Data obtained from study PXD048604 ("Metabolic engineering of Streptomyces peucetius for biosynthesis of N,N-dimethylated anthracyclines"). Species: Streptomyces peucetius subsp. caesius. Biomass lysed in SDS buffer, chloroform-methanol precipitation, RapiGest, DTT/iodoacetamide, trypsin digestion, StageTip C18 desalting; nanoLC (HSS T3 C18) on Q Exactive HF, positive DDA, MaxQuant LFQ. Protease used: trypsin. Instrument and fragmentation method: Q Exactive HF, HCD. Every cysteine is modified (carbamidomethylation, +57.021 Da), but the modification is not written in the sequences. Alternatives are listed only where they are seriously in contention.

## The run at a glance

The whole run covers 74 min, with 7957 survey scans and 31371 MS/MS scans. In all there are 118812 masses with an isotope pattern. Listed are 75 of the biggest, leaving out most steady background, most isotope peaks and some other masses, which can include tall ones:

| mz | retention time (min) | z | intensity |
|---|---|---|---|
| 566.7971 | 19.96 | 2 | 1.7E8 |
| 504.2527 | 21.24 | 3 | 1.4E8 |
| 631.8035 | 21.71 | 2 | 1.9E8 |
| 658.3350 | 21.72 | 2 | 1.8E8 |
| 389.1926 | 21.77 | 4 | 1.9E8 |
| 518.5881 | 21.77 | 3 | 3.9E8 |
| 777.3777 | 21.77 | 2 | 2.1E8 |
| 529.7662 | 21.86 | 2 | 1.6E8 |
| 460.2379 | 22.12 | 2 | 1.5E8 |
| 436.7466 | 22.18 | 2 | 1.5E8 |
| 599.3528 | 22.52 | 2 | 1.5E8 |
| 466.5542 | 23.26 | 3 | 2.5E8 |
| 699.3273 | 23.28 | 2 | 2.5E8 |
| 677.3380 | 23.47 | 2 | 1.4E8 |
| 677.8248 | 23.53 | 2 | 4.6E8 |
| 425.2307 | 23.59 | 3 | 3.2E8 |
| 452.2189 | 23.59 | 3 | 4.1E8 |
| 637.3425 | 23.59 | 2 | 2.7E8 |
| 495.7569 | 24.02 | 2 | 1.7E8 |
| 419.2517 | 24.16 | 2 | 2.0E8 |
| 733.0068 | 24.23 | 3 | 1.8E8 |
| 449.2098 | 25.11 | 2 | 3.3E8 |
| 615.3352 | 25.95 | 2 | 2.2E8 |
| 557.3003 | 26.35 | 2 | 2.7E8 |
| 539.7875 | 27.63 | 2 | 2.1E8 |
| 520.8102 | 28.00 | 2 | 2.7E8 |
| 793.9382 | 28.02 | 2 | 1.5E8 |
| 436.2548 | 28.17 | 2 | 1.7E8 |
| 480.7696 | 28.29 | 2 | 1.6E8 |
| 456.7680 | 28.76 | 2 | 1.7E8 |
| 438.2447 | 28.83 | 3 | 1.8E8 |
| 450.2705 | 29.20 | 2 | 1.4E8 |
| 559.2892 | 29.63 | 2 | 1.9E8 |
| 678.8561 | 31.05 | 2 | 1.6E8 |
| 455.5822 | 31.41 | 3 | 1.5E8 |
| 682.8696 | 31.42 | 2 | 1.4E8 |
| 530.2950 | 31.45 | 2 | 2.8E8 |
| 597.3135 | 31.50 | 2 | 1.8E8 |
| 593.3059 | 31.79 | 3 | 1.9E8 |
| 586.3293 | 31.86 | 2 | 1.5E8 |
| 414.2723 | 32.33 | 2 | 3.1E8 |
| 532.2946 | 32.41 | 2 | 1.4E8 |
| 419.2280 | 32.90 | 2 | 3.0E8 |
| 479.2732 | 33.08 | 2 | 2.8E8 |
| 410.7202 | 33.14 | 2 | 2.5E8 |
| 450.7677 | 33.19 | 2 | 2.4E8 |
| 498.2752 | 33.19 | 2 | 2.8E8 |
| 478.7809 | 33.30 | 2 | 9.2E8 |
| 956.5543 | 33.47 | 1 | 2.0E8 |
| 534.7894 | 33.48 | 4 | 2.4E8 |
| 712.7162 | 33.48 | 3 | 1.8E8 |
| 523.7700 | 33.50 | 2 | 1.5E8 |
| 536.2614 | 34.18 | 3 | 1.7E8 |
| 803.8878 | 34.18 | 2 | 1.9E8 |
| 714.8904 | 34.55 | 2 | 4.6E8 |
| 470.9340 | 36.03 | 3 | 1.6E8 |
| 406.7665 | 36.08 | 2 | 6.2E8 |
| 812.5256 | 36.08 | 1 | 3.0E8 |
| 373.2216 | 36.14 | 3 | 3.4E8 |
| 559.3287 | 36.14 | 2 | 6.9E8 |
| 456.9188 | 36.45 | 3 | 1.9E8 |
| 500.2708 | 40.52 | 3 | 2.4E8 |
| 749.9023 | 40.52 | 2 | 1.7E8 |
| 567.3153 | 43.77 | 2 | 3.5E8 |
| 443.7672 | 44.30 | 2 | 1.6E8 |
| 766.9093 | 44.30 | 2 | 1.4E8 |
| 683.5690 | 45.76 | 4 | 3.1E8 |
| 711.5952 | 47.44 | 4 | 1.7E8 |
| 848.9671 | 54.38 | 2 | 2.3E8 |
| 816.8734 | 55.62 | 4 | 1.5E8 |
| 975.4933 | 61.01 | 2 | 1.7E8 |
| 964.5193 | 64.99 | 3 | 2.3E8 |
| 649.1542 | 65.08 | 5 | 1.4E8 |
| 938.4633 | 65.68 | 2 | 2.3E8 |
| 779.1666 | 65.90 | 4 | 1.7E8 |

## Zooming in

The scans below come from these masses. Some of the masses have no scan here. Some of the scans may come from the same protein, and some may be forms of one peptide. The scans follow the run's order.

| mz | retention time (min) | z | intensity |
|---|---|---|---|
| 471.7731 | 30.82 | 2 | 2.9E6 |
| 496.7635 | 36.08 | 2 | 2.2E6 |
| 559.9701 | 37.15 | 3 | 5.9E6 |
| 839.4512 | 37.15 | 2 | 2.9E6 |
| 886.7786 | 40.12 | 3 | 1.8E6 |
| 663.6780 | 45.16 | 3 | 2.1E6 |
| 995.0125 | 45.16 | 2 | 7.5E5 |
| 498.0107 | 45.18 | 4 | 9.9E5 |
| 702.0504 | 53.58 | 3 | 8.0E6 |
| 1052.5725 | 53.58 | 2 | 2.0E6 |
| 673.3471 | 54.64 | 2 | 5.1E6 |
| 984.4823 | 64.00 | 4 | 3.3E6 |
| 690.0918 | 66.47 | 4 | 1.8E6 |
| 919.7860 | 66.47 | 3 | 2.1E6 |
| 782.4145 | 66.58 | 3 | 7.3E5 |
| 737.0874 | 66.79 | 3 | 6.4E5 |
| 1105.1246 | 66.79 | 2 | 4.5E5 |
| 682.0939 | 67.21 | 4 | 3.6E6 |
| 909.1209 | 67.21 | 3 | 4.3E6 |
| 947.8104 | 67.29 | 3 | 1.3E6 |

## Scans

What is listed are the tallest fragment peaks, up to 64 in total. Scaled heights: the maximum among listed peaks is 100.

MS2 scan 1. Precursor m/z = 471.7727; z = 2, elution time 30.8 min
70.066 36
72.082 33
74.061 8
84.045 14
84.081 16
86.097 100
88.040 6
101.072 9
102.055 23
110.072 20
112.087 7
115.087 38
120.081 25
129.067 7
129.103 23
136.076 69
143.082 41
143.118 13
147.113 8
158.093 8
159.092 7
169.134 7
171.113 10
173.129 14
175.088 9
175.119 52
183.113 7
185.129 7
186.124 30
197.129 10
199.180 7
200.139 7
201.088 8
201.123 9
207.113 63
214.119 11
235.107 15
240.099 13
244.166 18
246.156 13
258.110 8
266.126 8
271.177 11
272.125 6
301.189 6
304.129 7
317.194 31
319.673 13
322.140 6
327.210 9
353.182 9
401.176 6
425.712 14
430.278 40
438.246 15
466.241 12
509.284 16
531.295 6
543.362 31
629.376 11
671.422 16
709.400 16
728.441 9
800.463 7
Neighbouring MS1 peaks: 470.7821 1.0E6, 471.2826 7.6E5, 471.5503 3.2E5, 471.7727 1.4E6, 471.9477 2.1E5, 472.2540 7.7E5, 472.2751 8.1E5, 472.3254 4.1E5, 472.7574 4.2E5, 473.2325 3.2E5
Top hit: AAEQLLAAR
Match confidence: 0.99
From: Tetratricopeptide repeat protein (OGH68_08590, A0ABY6I3H5)
Annotated peaks:
y1 175.119
y2 246.156
y3 317.194
y4 430.278
y5 543.362
y6 671.422
y7 800.463
b2 143.082
b3 272.125
y1-NH3 158.093
a2 115.087
immonium E-H2O 84.045
immonium L/I 86.097
immonium Q 101.072
immonium E 102.055
immonium R-NH3 112.087

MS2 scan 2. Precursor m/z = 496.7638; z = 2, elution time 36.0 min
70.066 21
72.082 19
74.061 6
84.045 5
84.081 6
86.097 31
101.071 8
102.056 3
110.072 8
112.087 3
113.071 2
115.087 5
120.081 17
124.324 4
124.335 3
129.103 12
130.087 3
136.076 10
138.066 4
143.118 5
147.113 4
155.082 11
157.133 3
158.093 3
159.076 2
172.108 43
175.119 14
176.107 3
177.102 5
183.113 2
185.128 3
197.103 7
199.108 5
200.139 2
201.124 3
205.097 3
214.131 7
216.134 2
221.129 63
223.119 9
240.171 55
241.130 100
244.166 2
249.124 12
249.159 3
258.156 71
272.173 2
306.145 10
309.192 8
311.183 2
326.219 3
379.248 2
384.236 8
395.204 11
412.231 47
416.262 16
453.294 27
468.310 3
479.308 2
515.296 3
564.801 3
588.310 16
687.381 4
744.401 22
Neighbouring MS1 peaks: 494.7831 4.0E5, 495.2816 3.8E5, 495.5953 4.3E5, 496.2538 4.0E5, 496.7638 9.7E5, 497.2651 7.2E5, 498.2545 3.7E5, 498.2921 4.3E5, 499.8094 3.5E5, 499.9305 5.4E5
Top hit: TFGVGDGALR
Match confidence: 0.99
From: Histidine phosphatase family protein (OGH68_20990, A0ABY6II88)
Annotated peaks:
y1 175.119
y4 416.262
y6 588.310
y7 687.381
y8 744.401
b2 249.124
b3 306.145
y1-NH3 158.093
a1 74.061
a2 221.129
immonium V 72.082
immonium L/I 86.097
immonium R-NH3 112.087
immonium F 120.081

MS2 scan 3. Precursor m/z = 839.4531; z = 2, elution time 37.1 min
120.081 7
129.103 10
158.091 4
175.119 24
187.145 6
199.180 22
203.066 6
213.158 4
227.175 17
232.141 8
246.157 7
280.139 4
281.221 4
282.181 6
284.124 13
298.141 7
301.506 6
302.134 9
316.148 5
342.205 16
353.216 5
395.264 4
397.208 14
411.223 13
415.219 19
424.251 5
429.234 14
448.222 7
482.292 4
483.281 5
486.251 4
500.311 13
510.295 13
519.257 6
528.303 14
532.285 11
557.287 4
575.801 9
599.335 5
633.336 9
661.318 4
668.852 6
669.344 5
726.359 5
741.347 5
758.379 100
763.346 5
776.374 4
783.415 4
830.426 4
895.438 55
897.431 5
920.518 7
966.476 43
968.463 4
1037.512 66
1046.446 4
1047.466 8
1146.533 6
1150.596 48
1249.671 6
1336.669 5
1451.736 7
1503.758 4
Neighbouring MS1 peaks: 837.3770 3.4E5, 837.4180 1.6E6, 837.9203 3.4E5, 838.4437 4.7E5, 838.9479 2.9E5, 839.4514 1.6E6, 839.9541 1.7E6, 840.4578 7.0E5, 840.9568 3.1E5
Top hit: LLDSVIAAHPENTAAR
Match confidence: 0.99
From: Tetratricopeptide repeat protein (OGH68_08590, A0ABY6I3H5)
Annotated peaks:
y1 175.119
y2 246.157
y5 532.285
y7 758.379
y8 895.438
y8++ 448.222
y9 966.476
y10 1037.512
y10++ 519.257
y11 1150.596
y11++ 575.801
y12 1249.671
y13++ 668.852
y14 1451.736
y14++ 726.359
b2 227.175
b3 342.205
b4 429.234
b5 528.303
b9 920.518
y1-NH3 158.091
y7-NH3 741.347
b4-H2O 411.223
b5-H2O 510.295
a2 199.180
a5 500.311
internal DS 203.066
internal VI 213.158
internal AAH 280.139
internal DSV-H2O 284.124
internal LDS-H2O 298.141
internal DSV 302.134
internal LDS 316.148
internal LDSV 415.219

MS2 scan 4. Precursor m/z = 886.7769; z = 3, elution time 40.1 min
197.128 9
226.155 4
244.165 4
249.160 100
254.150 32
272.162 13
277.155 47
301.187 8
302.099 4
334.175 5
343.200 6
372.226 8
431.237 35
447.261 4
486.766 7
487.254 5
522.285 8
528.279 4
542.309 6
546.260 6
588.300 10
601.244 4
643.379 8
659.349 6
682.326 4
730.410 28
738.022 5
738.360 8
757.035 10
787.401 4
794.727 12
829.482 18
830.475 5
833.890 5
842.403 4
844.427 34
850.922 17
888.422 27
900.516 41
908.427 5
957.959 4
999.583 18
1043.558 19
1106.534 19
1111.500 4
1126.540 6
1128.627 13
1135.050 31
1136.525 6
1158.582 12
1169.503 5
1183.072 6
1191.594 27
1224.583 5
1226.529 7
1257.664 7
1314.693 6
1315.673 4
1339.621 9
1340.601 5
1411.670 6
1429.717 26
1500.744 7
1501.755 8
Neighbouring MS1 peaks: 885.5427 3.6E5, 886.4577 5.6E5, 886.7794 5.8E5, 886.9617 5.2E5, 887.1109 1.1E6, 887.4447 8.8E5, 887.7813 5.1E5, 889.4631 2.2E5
Top hit: YILGPAEVDGRDVDDAKGQLDQQR
Match confidence: 0.99
Annotated peaks:
y3 431.237
y4 546.260
y5 659.349
y6 787.401
y7 844.427
y8++ 486.766
y9 1043.558
y9++ 522.285
y10 1158.582
y15++ 850.922
y16++ 908.427
y17++ 957.959
y20++ 1106.534
y21++ 1135.050
y21+++ 757.035
y22++ 1191.594
y22+++ 794.727
b2 277.155
b4 447.261
b14 1500.744
y15-NH3++ 842.403
y21-NH3++ 1126.540
y22-NH3++ 1183.072
b3-H2O 372.226
a2 249.160
internal DDA 302.099
b14 13C 1501.755

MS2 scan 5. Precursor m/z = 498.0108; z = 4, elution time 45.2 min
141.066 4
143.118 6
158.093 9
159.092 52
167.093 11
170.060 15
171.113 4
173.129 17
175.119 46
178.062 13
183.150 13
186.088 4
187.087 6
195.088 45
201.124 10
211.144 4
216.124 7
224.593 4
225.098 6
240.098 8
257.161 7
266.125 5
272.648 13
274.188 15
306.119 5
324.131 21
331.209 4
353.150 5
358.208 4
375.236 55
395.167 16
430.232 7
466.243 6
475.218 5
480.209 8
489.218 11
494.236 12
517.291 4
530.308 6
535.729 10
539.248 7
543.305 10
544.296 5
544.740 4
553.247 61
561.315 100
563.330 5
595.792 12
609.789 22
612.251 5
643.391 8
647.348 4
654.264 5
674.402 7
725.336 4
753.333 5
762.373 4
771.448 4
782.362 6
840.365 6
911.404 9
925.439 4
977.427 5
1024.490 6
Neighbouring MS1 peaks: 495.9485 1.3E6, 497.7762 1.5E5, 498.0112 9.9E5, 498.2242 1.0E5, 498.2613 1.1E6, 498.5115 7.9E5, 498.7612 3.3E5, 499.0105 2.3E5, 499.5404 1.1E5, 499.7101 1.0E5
Top hit: GHEAVCVSHQLPIWTVR
Match confidence: 0.99
From: Histidine phosphatase family protein (OGH68_20990, A0ABY6II88)
Annotated peaks:
y1 175.119
y2 274.188
y3 375.236
y4 561.315
y5 674.402
y6 771.448
b2 195.088
b3 324.131
b4 395.167
b5 494.236
b6 654.264
b7 753.333
b8 840.365
b9 977.427
b9++ 489.218
b10++ 553.247
b11++ 609.789
y1-NH3 158.093
y2-NH3 257.161
y3-NH3 358.208
y4-H2O 543.305
y4-NH3++ 272.648
b3-H2O 306.119
b9-H2O++ 480.209
a2 167.093
a5 466.243
internal AV-CO 143.118
internal AV 171.113
internal TV-CO 173.129
internal LP-CO 183.150
internal TV 201.124
internal LP 211.144
internal SH 225.098
internal HQ 266.125
immonium W 159.092

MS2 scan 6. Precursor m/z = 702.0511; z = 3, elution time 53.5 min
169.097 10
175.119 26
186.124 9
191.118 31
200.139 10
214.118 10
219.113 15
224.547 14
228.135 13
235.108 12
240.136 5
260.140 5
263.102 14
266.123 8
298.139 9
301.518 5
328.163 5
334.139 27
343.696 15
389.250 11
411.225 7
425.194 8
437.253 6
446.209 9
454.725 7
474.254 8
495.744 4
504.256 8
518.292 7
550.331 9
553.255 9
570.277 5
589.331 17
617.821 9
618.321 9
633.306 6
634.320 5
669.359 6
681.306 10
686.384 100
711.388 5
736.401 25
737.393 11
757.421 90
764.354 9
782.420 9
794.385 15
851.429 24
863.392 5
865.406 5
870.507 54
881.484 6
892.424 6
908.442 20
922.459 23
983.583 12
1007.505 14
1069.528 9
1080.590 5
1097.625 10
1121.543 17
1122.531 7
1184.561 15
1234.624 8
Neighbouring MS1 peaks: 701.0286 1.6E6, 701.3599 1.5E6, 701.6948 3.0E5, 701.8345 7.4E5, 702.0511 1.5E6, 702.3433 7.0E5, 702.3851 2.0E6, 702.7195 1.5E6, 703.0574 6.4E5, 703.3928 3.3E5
Top hit: TWHQQLNVNLIAPAELTR
Match confidence: 0.99
Annotated peaks:
y1 175.119
y3 389.250
y4 518.292
y5 589.331
y6 686.384
y6++ 343.696
y7 757.421
y8 870.507
y9 983.583
y10 1097.625
b3 425.194
b4 553.255
b5 681.306
b6 794.385
b7 908.442
b7++ 454.725
b8 1007.505
b8++ 504.256
b9 1121.543
b10 1234.624
b10++ 617.821
y3-H2O++ 186.124
y6-NH3 669.359
y10-NH3 1080.590
b7-NH3++ 446.209
b8-NH3++ 495.744
a2 260.140
internal AP 169.097
internal LN-CO 200.139
internal NV 214.118
internal LN 228.135
internal APA 240.136
internal HQ 266.123
internal PAE 298.139
internal NVN 328.163
internal PAEL 411.225
b10++ 13C 618.321

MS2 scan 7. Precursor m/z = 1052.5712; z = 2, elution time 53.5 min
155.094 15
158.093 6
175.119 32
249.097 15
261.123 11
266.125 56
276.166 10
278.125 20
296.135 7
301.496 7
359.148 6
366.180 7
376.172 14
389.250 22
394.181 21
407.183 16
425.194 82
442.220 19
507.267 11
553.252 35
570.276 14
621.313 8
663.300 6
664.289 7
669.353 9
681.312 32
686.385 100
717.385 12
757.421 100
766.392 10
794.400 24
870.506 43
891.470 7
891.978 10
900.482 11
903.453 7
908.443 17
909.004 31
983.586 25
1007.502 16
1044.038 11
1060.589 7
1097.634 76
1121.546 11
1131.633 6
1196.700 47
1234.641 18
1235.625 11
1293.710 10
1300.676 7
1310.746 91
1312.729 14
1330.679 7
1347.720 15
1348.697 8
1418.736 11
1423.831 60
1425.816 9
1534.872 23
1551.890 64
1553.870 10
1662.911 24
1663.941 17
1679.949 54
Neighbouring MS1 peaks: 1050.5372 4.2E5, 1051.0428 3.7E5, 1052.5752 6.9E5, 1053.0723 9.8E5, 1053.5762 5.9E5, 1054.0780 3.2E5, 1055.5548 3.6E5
The same neutral mass as scan 6, at another charge and at about the same time. Recurring here: scan 6's b10, y1, y3, y6, y7, y8, y9 and y10.
Top hit: TWHQQLNVNLIAPAELTR
Match confidence: 0.99
Annotated peaks:
y1 175.119
y2 276.166
y3 389.250
y6 686.385
y7 757.421
y8 870.506
y9 983.586
y10 1097.634
y11 1196.700
y12 1310.746
y13 1423.831
y14 1551.890
y15 1679.949
y16++ 909.004
b3 425.194
b4 553.252
b5 681.312
b6 794.400
b7 908.443
b8 1007.502
b9 1121.546
b10 1234.641
b11 1347.720
y1-NH3 158.093
y6-NH3 669.353
y12-NH3 1293.710
y14-NH3 1534.872
y15-NH3 1662.911
b3-H2O 407.183
b5-H2O 663.300
b5-NH3 664.289
internal HQ 266.125
internal HQQ 394.181
internal HQQL 507.267

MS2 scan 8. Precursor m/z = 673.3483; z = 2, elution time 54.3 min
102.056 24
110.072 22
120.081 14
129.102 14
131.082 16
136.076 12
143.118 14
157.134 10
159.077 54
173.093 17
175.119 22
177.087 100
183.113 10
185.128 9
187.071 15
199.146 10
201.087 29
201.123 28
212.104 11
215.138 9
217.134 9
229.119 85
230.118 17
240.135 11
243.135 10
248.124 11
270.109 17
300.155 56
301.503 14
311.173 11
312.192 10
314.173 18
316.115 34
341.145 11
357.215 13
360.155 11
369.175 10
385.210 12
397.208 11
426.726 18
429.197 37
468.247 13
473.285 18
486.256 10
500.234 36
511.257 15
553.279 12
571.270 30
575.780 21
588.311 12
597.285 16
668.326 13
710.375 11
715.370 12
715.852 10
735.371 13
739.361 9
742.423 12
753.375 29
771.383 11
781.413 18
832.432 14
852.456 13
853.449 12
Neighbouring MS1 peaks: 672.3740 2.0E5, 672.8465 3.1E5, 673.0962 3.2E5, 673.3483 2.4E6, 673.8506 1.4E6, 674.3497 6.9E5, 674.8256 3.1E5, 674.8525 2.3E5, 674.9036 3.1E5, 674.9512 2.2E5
Top hit: IDAELAASVVEASA
Match confidence: 0.90
Annotated peaks:
y2 177.087
y3 248.124
b2 229.119
b3 300.155
b4 429.197
b8 771.383
y2-H2O 159.077
b8-H2O 753.375
a2 201.123
internal AEL 314.173
internal DAE 316.115
internal ASVV 357.215
internal AELA 385.210
immonium E 102.056

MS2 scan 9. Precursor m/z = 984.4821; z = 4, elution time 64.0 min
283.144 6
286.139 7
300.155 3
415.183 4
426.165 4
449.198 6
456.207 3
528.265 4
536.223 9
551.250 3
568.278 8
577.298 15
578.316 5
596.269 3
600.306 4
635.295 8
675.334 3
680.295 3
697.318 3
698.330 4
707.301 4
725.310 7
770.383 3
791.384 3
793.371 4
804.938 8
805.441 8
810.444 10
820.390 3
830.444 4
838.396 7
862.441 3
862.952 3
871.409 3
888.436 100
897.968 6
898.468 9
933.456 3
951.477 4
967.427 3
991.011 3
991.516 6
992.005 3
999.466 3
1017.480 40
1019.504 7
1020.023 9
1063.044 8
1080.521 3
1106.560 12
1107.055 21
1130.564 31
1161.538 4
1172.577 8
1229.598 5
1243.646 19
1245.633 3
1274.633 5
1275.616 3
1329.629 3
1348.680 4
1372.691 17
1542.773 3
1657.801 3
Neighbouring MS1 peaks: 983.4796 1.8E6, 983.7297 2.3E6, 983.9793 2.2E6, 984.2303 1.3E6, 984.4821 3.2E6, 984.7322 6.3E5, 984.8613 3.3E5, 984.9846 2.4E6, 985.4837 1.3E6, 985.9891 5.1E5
Top hit: not identified

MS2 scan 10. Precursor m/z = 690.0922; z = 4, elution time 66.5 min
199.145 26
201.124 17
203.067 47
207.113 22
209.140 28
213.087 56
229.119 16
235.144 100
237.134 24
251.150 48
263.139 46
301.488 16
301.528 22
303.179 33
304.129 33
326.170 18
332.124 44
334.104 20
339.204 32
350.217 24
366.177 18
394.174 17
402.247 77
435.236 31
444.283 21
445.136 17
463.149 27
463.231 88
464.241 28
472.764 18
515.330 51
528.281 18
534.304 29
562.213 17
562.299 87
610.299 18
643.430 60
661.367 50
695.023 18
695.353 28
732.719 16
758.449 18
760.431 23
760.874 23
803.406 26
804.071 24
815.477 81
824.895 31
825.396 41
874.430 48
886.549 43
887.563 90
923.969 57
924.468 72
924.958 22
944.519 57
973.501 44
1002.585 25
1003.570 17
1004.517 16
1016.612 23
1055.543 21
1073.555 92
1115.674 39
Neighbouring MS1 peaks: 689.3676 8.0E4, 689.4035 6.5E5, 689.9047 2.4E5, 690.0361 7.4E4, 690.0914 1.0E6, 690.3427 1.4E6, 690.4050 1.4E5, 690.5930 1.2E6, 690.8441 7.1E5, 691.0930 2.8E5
Top hit: DSFPDLHVVVEDW(diox)IEEGDKIVQR
Match confidence: 0.85
Annotated peaks:
y2 303.179
y3 402.247
y4 515.330
y5 643.430
y6 758.449
y7 815.477
y8 944.519
y8++ 472.764
y9 1073.555
y13++ 824.895
y14++ 874.430
y15++ 923.969
y16++ 973.501
y17+++ 695.023
y18+++ 732.719
y20+++ 803.406
b2 203.067
b5 562.213
y9-H2O 1055.543
y9-H2O++ 528.281
b3-H2O 332.124
internal PDL 326.170
internal LHV 350.217
internal DLH 366.177
internal EDW(diox)-H2O 445.136
internal EDW(diox) 463.149
internal PDLH 463.231
internal PDLHV 562.299
internal PDLHVV 661.367
y17+++ 13C 695.353
y13++ 13C 825.396
y15++ 13C 924.468

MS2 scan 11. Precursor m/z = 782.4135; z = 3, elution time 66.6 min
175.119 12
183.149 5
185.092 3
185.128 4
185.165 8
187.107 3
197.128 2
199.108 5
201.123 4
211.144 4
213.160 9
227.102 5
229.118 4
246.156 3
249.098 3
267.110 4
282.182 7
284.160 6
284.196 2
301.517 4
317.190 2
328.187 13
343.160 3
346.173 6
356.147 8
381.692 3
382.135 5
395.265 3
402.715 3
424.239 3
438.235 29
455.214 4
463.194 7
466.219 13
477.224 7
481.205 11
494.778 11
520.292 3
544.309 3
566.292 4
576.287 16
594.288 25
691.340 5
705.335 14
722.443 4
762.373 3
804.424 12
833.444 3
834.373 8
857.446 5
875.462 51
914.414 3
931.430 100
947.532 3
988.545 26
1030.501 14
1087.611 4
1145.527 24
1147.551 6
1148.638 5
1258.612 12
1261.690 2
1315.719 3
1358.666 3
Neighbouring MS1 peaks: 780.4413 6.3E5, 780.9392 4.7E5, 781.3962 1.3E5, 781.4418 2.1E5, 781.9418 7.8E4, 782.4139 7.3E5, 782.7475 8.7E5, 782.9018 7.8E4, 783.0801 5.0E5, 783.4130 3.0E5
Top hit: EHDVLPIAIVLDVPEEVCAAR
Match confidence: 0.98
Annotated peaks:
y1 175.119
y2 246.156
y3 317.190
y4 477.224
y5 576.287
y6 705.335
y7 834.373
y8 931.430
y8++ 466.219
y9 1030.501
y10 1145.527
y11 1258.612
b2 267.110
b3 382.135
b4 481.205
b5 594.288
b6 691.340
b6++ 346.173
b7 804.424
b7++ 402.715
b8 875.462
b8++ 438.235
b9 988.545
b9++ 494.778
b10 1087.611
b10++ 544.309
b12 1315.719
b2-H2O 249.098
b4-H2O 463.194
b8-H2O 857.446
a5 566.292
internal LP-CO 183.149
internal IA 185.128
internal VL-CO 185.165
internal VP 197.128
internal PE-CO 199.108
internal LD-CO 201.123
internal LP 211.144
internal VL 213.160
internal PE 227.102
internal LD 229.118
internal PIA 282.182
internal AIV 284.196
internal DVL 328.187
internal PEE 356.147
internal LPIA 395.265
internal VPEE 455.214

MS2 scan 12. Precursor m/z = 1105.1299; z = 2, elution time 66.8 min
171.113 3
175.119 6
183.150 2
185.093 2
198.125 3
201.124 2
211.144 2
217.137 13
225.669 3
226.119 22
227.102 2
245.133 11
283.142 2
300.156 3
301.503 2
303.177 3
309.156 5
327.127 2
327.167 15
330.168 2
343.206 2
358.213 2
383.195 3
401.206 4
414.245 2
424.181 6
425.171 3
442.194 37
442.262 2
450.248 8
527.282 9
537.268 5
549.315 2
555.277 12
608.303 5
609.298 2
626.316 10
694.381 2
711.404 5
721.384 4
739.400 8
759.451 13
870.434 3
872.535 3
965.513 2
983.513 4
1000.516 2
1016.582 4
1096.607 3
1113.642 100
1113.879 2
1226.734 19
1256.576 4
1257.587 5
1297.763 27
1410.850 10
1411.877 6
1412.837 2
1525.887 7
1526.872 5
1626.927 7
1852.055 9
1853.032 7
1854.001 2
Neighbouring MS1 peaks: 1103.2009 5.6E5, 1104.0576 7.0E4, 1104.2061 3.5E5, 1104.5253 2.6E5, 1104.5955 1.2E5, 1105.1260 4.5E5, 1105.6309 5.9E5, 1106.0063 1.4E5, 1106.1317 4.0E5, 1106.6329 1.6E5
Top hit: MLLPQTDIALPGSLPLVFQR
Match confidence: 0.99
Annotated peaks:
y1 175.119
y2 303.177
y3 450.248
y4 549.315
y6 759.451
y7 872.535
y9 1016.582
y10 1113.642
y11 1226.734
y12 1297.763
y13 1410.850
y14 1525.887
y15 1626.927
y17 1852.055
b2 245.133
b3 358.213
b9 983.513
b10 1096.607
b9-H2O 965.513
a2 217.137
internal LP-CO 183.150
internal PQ-CO 198.125
internal SL 201.124
internal LP 211.144
internal PQ 226.119
internal DIA 300.156
internal PQT-H2O 309.156
internal PQT 327.167
internal TDI 330.168
internal TDIA 401.206
internal PQTD 442.194
internal PQTDI 555.277
internal PQTDIA 626.316

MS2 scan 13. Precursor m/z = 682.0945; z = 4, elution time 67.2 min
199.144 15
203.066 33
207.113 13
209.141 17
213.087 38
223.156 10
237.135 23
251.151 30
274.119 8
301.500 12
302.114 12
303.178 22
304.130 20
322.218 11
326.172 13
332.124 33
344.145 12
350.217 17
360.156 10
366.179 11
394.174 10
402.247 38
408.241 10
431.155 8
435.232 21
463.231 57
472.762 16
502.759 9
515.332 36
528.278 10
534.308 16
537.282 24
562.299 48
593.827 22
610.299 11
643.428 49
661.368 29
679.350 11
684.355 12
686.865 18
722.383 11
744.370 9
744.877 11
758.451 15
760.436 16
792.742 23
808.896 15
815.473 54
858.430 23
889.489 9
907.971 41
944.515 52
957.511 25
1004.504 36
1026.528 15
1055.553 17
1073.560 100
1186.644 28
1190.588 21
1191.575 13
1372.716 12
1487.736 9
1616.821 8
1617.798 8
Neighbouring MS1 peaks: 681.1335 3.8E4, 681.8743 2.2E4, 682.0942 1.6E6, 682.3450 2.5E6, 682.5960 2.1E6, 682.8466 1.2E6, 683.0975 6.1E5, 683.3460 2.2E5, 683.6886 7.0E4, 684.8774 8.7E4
Compared with scan 10, this peptide measures about 31.99 Da lighter. The peaks in common include scan 10's y3, y4, y5, y6, y7, y8, y8++ and y9. Shifted by that mass, divided by the ion's charge: scan 10's y13++ to 808.896, y14++ to 858.430, y15++ to 907.971, y16++ to 957.511, y17+++ to 684.355.
Top hit: DSFPDLHVVVEDWIEEGDKIVQR
Match confidence: 0.99
Annotated peaks:
y2 303.178
y3 402.247
y4 515.332
y5 643.428
y5++ 322.218
y6 758.451
y7 815.473
y7++ 408.241
y8 944.515
y8++ 472.762
y9 1073.560
y9++ 537.282
y10 1186.644
y10++ 593.827
y11 1372.716
y11++ 686.865
y12 1487.736
y12++ 744.370
y13++ 808.896
y14++ 858.430
y15++ 907.971
y16++ 957.511
y17+++ 684.355
y20+++ 792.742
b2 203.066
y9-H2O 1055.553
y9-H2O++ 528.278
b3-H2O 332.124
internal VV 199.144
internal HV-CO 209.141
internal PD 213.087
internal LH-CO 223.156
internal HV 237.135
internal LH 251.151
internal DW-CO 274.119
internal DW 302.114
internal PDL 326.172
internal VED 344.145
internal LHV 350.217
internal FPD 360.156
internal DLH 366.179
internal EDW 431.155
internal PDLH 463.231
internal PDLHV 562.299
internal PDLHVV 661.368
y12++ 13C 744.877

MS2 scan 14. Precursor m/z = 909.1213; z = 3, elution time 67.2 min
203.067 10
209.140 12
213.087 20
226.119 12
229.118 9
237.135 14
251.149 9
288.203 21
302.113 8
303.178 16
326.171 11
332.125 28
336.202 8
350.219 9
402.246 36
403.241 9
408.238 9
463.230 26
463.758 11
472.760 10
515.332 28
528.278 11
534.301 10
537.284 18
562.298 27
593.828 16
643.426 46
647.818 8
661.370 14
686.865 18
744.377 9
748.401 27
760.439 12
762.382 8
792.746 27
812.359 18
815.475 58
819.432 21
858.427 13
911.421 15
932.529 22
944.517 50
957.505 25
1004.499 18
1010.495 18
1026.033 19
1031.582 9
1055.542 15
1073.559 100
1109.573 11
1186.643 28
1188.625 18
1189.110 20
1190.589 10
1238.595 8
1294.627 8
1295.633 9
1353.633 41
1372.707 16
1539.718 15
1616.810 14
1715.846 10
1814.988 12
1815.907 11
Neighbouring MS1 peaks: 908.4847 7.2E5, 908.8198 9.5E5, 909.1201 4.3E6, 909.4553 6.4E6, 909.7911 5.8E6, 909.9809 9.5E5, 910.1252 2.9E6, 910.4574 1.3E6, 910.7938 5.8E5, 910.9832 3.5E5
The same neutral mass as scan 13, in a different charge state and at about the same time. The peaks in common include scan 13's y10, y10++, y11, y11++, y12++, y14++, y16++ and y20+++.
Top hit: DSFPDLHVVVEDWIEEGDKIVQR
Match confidence: 0.99
Annotated peaks:
y2 303.178
y3 402.246
y4 515.332
y5 643.426
y7 815.475
y7++ 408.238
y8 944.517
y8++ 472.760
y9 1073.559
y9++ 537.284
y10 1186.643
y10++ 593.828
y11 1372.707
y11++ 686.865
y12++ 744.377
y13 1616.810
y14 1715.846
y14++ 858.427
y16++ 957.505
y17++ 1026.033
y20++ 1188.625
y20+++ 792.746
b2 203.067
b7 812.359
b8 911.421
b9 1010.495
b10 1109.573
b11 1238.595
b12 1353.633
b13 1539.718
y8-H2O++ 463.758
y9-H2O 1055.542
y9-H2O++ 528.278
b3-H2O 332.125
internal HV-CO 209.140
internal PD 213.087
internal DL 229.118
internal HV 237.135
internal LH 251.149
internal DW 302.113
internal PDL 326.171
internal HVV 336.202
internal LHV 350.219
internal PDLH 463.230
internal PDLHV 562.298
internal PDLHVV 661.370

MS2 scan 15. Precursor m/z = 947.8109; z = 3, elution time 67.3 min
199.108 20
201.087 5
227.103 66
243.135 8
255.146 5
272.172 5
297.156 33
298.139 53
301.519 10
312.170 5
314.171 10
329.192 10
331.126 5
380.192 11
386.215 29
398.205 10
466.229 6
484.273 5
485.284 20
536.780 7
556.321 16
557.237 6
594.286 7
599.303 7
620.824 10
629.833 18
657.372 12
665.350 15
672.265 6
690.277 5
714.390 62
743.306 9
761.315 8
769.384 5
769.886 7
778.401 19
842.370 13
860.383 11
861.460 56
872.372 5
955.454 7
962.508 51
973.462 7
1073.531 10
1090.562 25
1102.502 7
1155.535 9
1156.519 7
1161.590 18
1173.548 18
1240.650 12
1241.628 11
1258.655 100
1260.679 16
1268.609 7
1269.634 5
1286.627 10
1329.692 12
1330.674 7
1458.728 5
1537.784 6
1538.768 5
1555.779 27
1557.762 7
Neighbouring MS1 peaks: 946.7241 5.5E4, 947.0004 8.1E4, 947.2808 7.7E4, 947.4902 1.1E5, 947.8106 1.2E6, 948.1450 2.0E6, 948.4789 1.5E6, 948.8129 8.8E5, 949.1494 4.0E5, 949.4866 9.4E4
Top hit: GTGDMLDAVLEALPEAPAQTFGTAVGGPR
Match confidence: 0.99
Annotated peaks:
y2 272.172
y3 329.192
y4 386.215
y5 485.284
y6 556.321
y7 657.372
y8 714.390
y9 861.460
y10 962.508
y11 1090.562
y13 1258.655
y13++ 629.833
y14 1329.692
y14++ 665.350
y15 1458.728
y16 1555.779
y16++ 778.401
b4 331.126
b7 690.277
b8 761.315
b9 860.383
b10 973.462
b11 1102.502
b12 1173.548
b13 1286.627
y2-NH3 255.146
y3-NH3 312.170
y11-NH3 1073.531
y11-H2O++ 536.780
y13-H2O 1240.650
y13-NH3 1241.628
y13-H2O++ 620.824
y16-H2O 1537.784
y16-NH3 1538.768
y16-NH3++ 769.886
b6-H2O 557.237
b7-H2O 672.265
b8-H2O 743.306
b9-H2O 842.370
b10-H2O 955.454
b12-H2O 1155.535
b13-H2O 1268.609
internal PE-CO 199.108
internal EA 201.087
internal PE 227.103
internal LE 243.135
internal PAQ 297.156
internal PEA 298.139
internal LEA 314.171
internal PAQT 398.205
internal PEAPA 466.229
internal PEAPAQ 594.286

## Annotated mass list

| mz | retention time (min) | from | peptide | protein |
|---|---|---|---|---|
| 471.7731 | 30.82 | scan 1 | AAEQLLAAR | Tetratricopeptide repeat protein (A0ABY6I3H5) |
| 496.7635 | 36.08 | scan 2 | TFGVGDGALR | Histidine phosphatase family protein (A0ABY6II88) |
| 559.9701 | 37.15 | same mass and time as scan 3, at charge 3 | LLDSVIAAHPENTAAR | Tetratricopeptide repeat protein (A0ABY6I3H5) |
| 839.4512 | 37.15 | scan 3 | LLDSVIAAHPENTAAR | Tetratricopeptide repeat protein (A0ABY6I3H5) |
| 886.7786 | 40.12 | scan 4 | YILGPAEVDGRDVDDAKGQLDQQR | - |
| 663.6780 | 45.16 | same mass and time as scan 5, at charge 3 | GHEAVCVSHQLPIWTVR | Histidine phosphatase family protein (A0ABY6II88) |
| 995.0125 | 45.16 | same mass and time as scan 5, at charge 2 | GHEAVCVSHQLPIWTVR | Histidine phosphatase family protein (A0ABY6II88) |
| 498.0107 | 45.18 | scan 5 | GHEAVCVSHQLPIWTVR | Histidine phosphatase family protein (A0ABY6II88) |
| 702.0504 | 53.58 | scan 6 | TWHQQLNVNLIAPAELTR | - |
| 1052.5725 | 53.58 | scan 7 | TWHQQLNVNLIAPAELTR | - |
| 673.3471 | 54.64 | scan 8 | IDAELAASVVEASA | - |
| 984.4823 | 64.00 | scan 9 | unknown | - |
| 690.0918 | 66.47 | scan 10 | DSFPDLHVVVEDW(diox)IEEGDKIVQR | - |
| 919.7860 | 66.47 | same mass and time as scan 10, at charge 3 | DSFPDLHVVVEDW(diox)IEEGDKIVQR | - |
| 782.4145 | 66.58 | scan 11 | EHDVLPIAIVLDVPEEVCAAR | - |
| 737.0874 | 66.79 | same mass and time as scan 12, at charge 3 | MLLPQTDIALPGSLPLVFQR | - |
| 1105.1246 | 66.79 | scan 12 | MLLPQTDIALPGSLPLVFQR | - |
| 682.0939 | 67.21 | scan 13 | DSFPDLHVVVEDWIEEGDKIVQR | - |
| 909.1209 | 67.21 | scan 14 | DSFPDLHVVVEDWIEEGDKIVQR | - |
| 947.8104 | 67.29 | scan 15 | GTGDMLDAVLEALPEAPAQTFGTAVGGPR | - |

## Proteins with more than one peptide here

- Scans 1 and 3: 2 peptides of Tetratricopeptide repeat protein (OGH68_08590, A0ABY6I3H5). These scans cover residues 15-23 and 31-46 of its 121 residues.
- Scans 2 and 5: 2 peptides of Histidine phosphatase family protein (OGH68_20990, A0ABY6II88). These scans cover residues 85-94 and 134-150 of its 215 residues.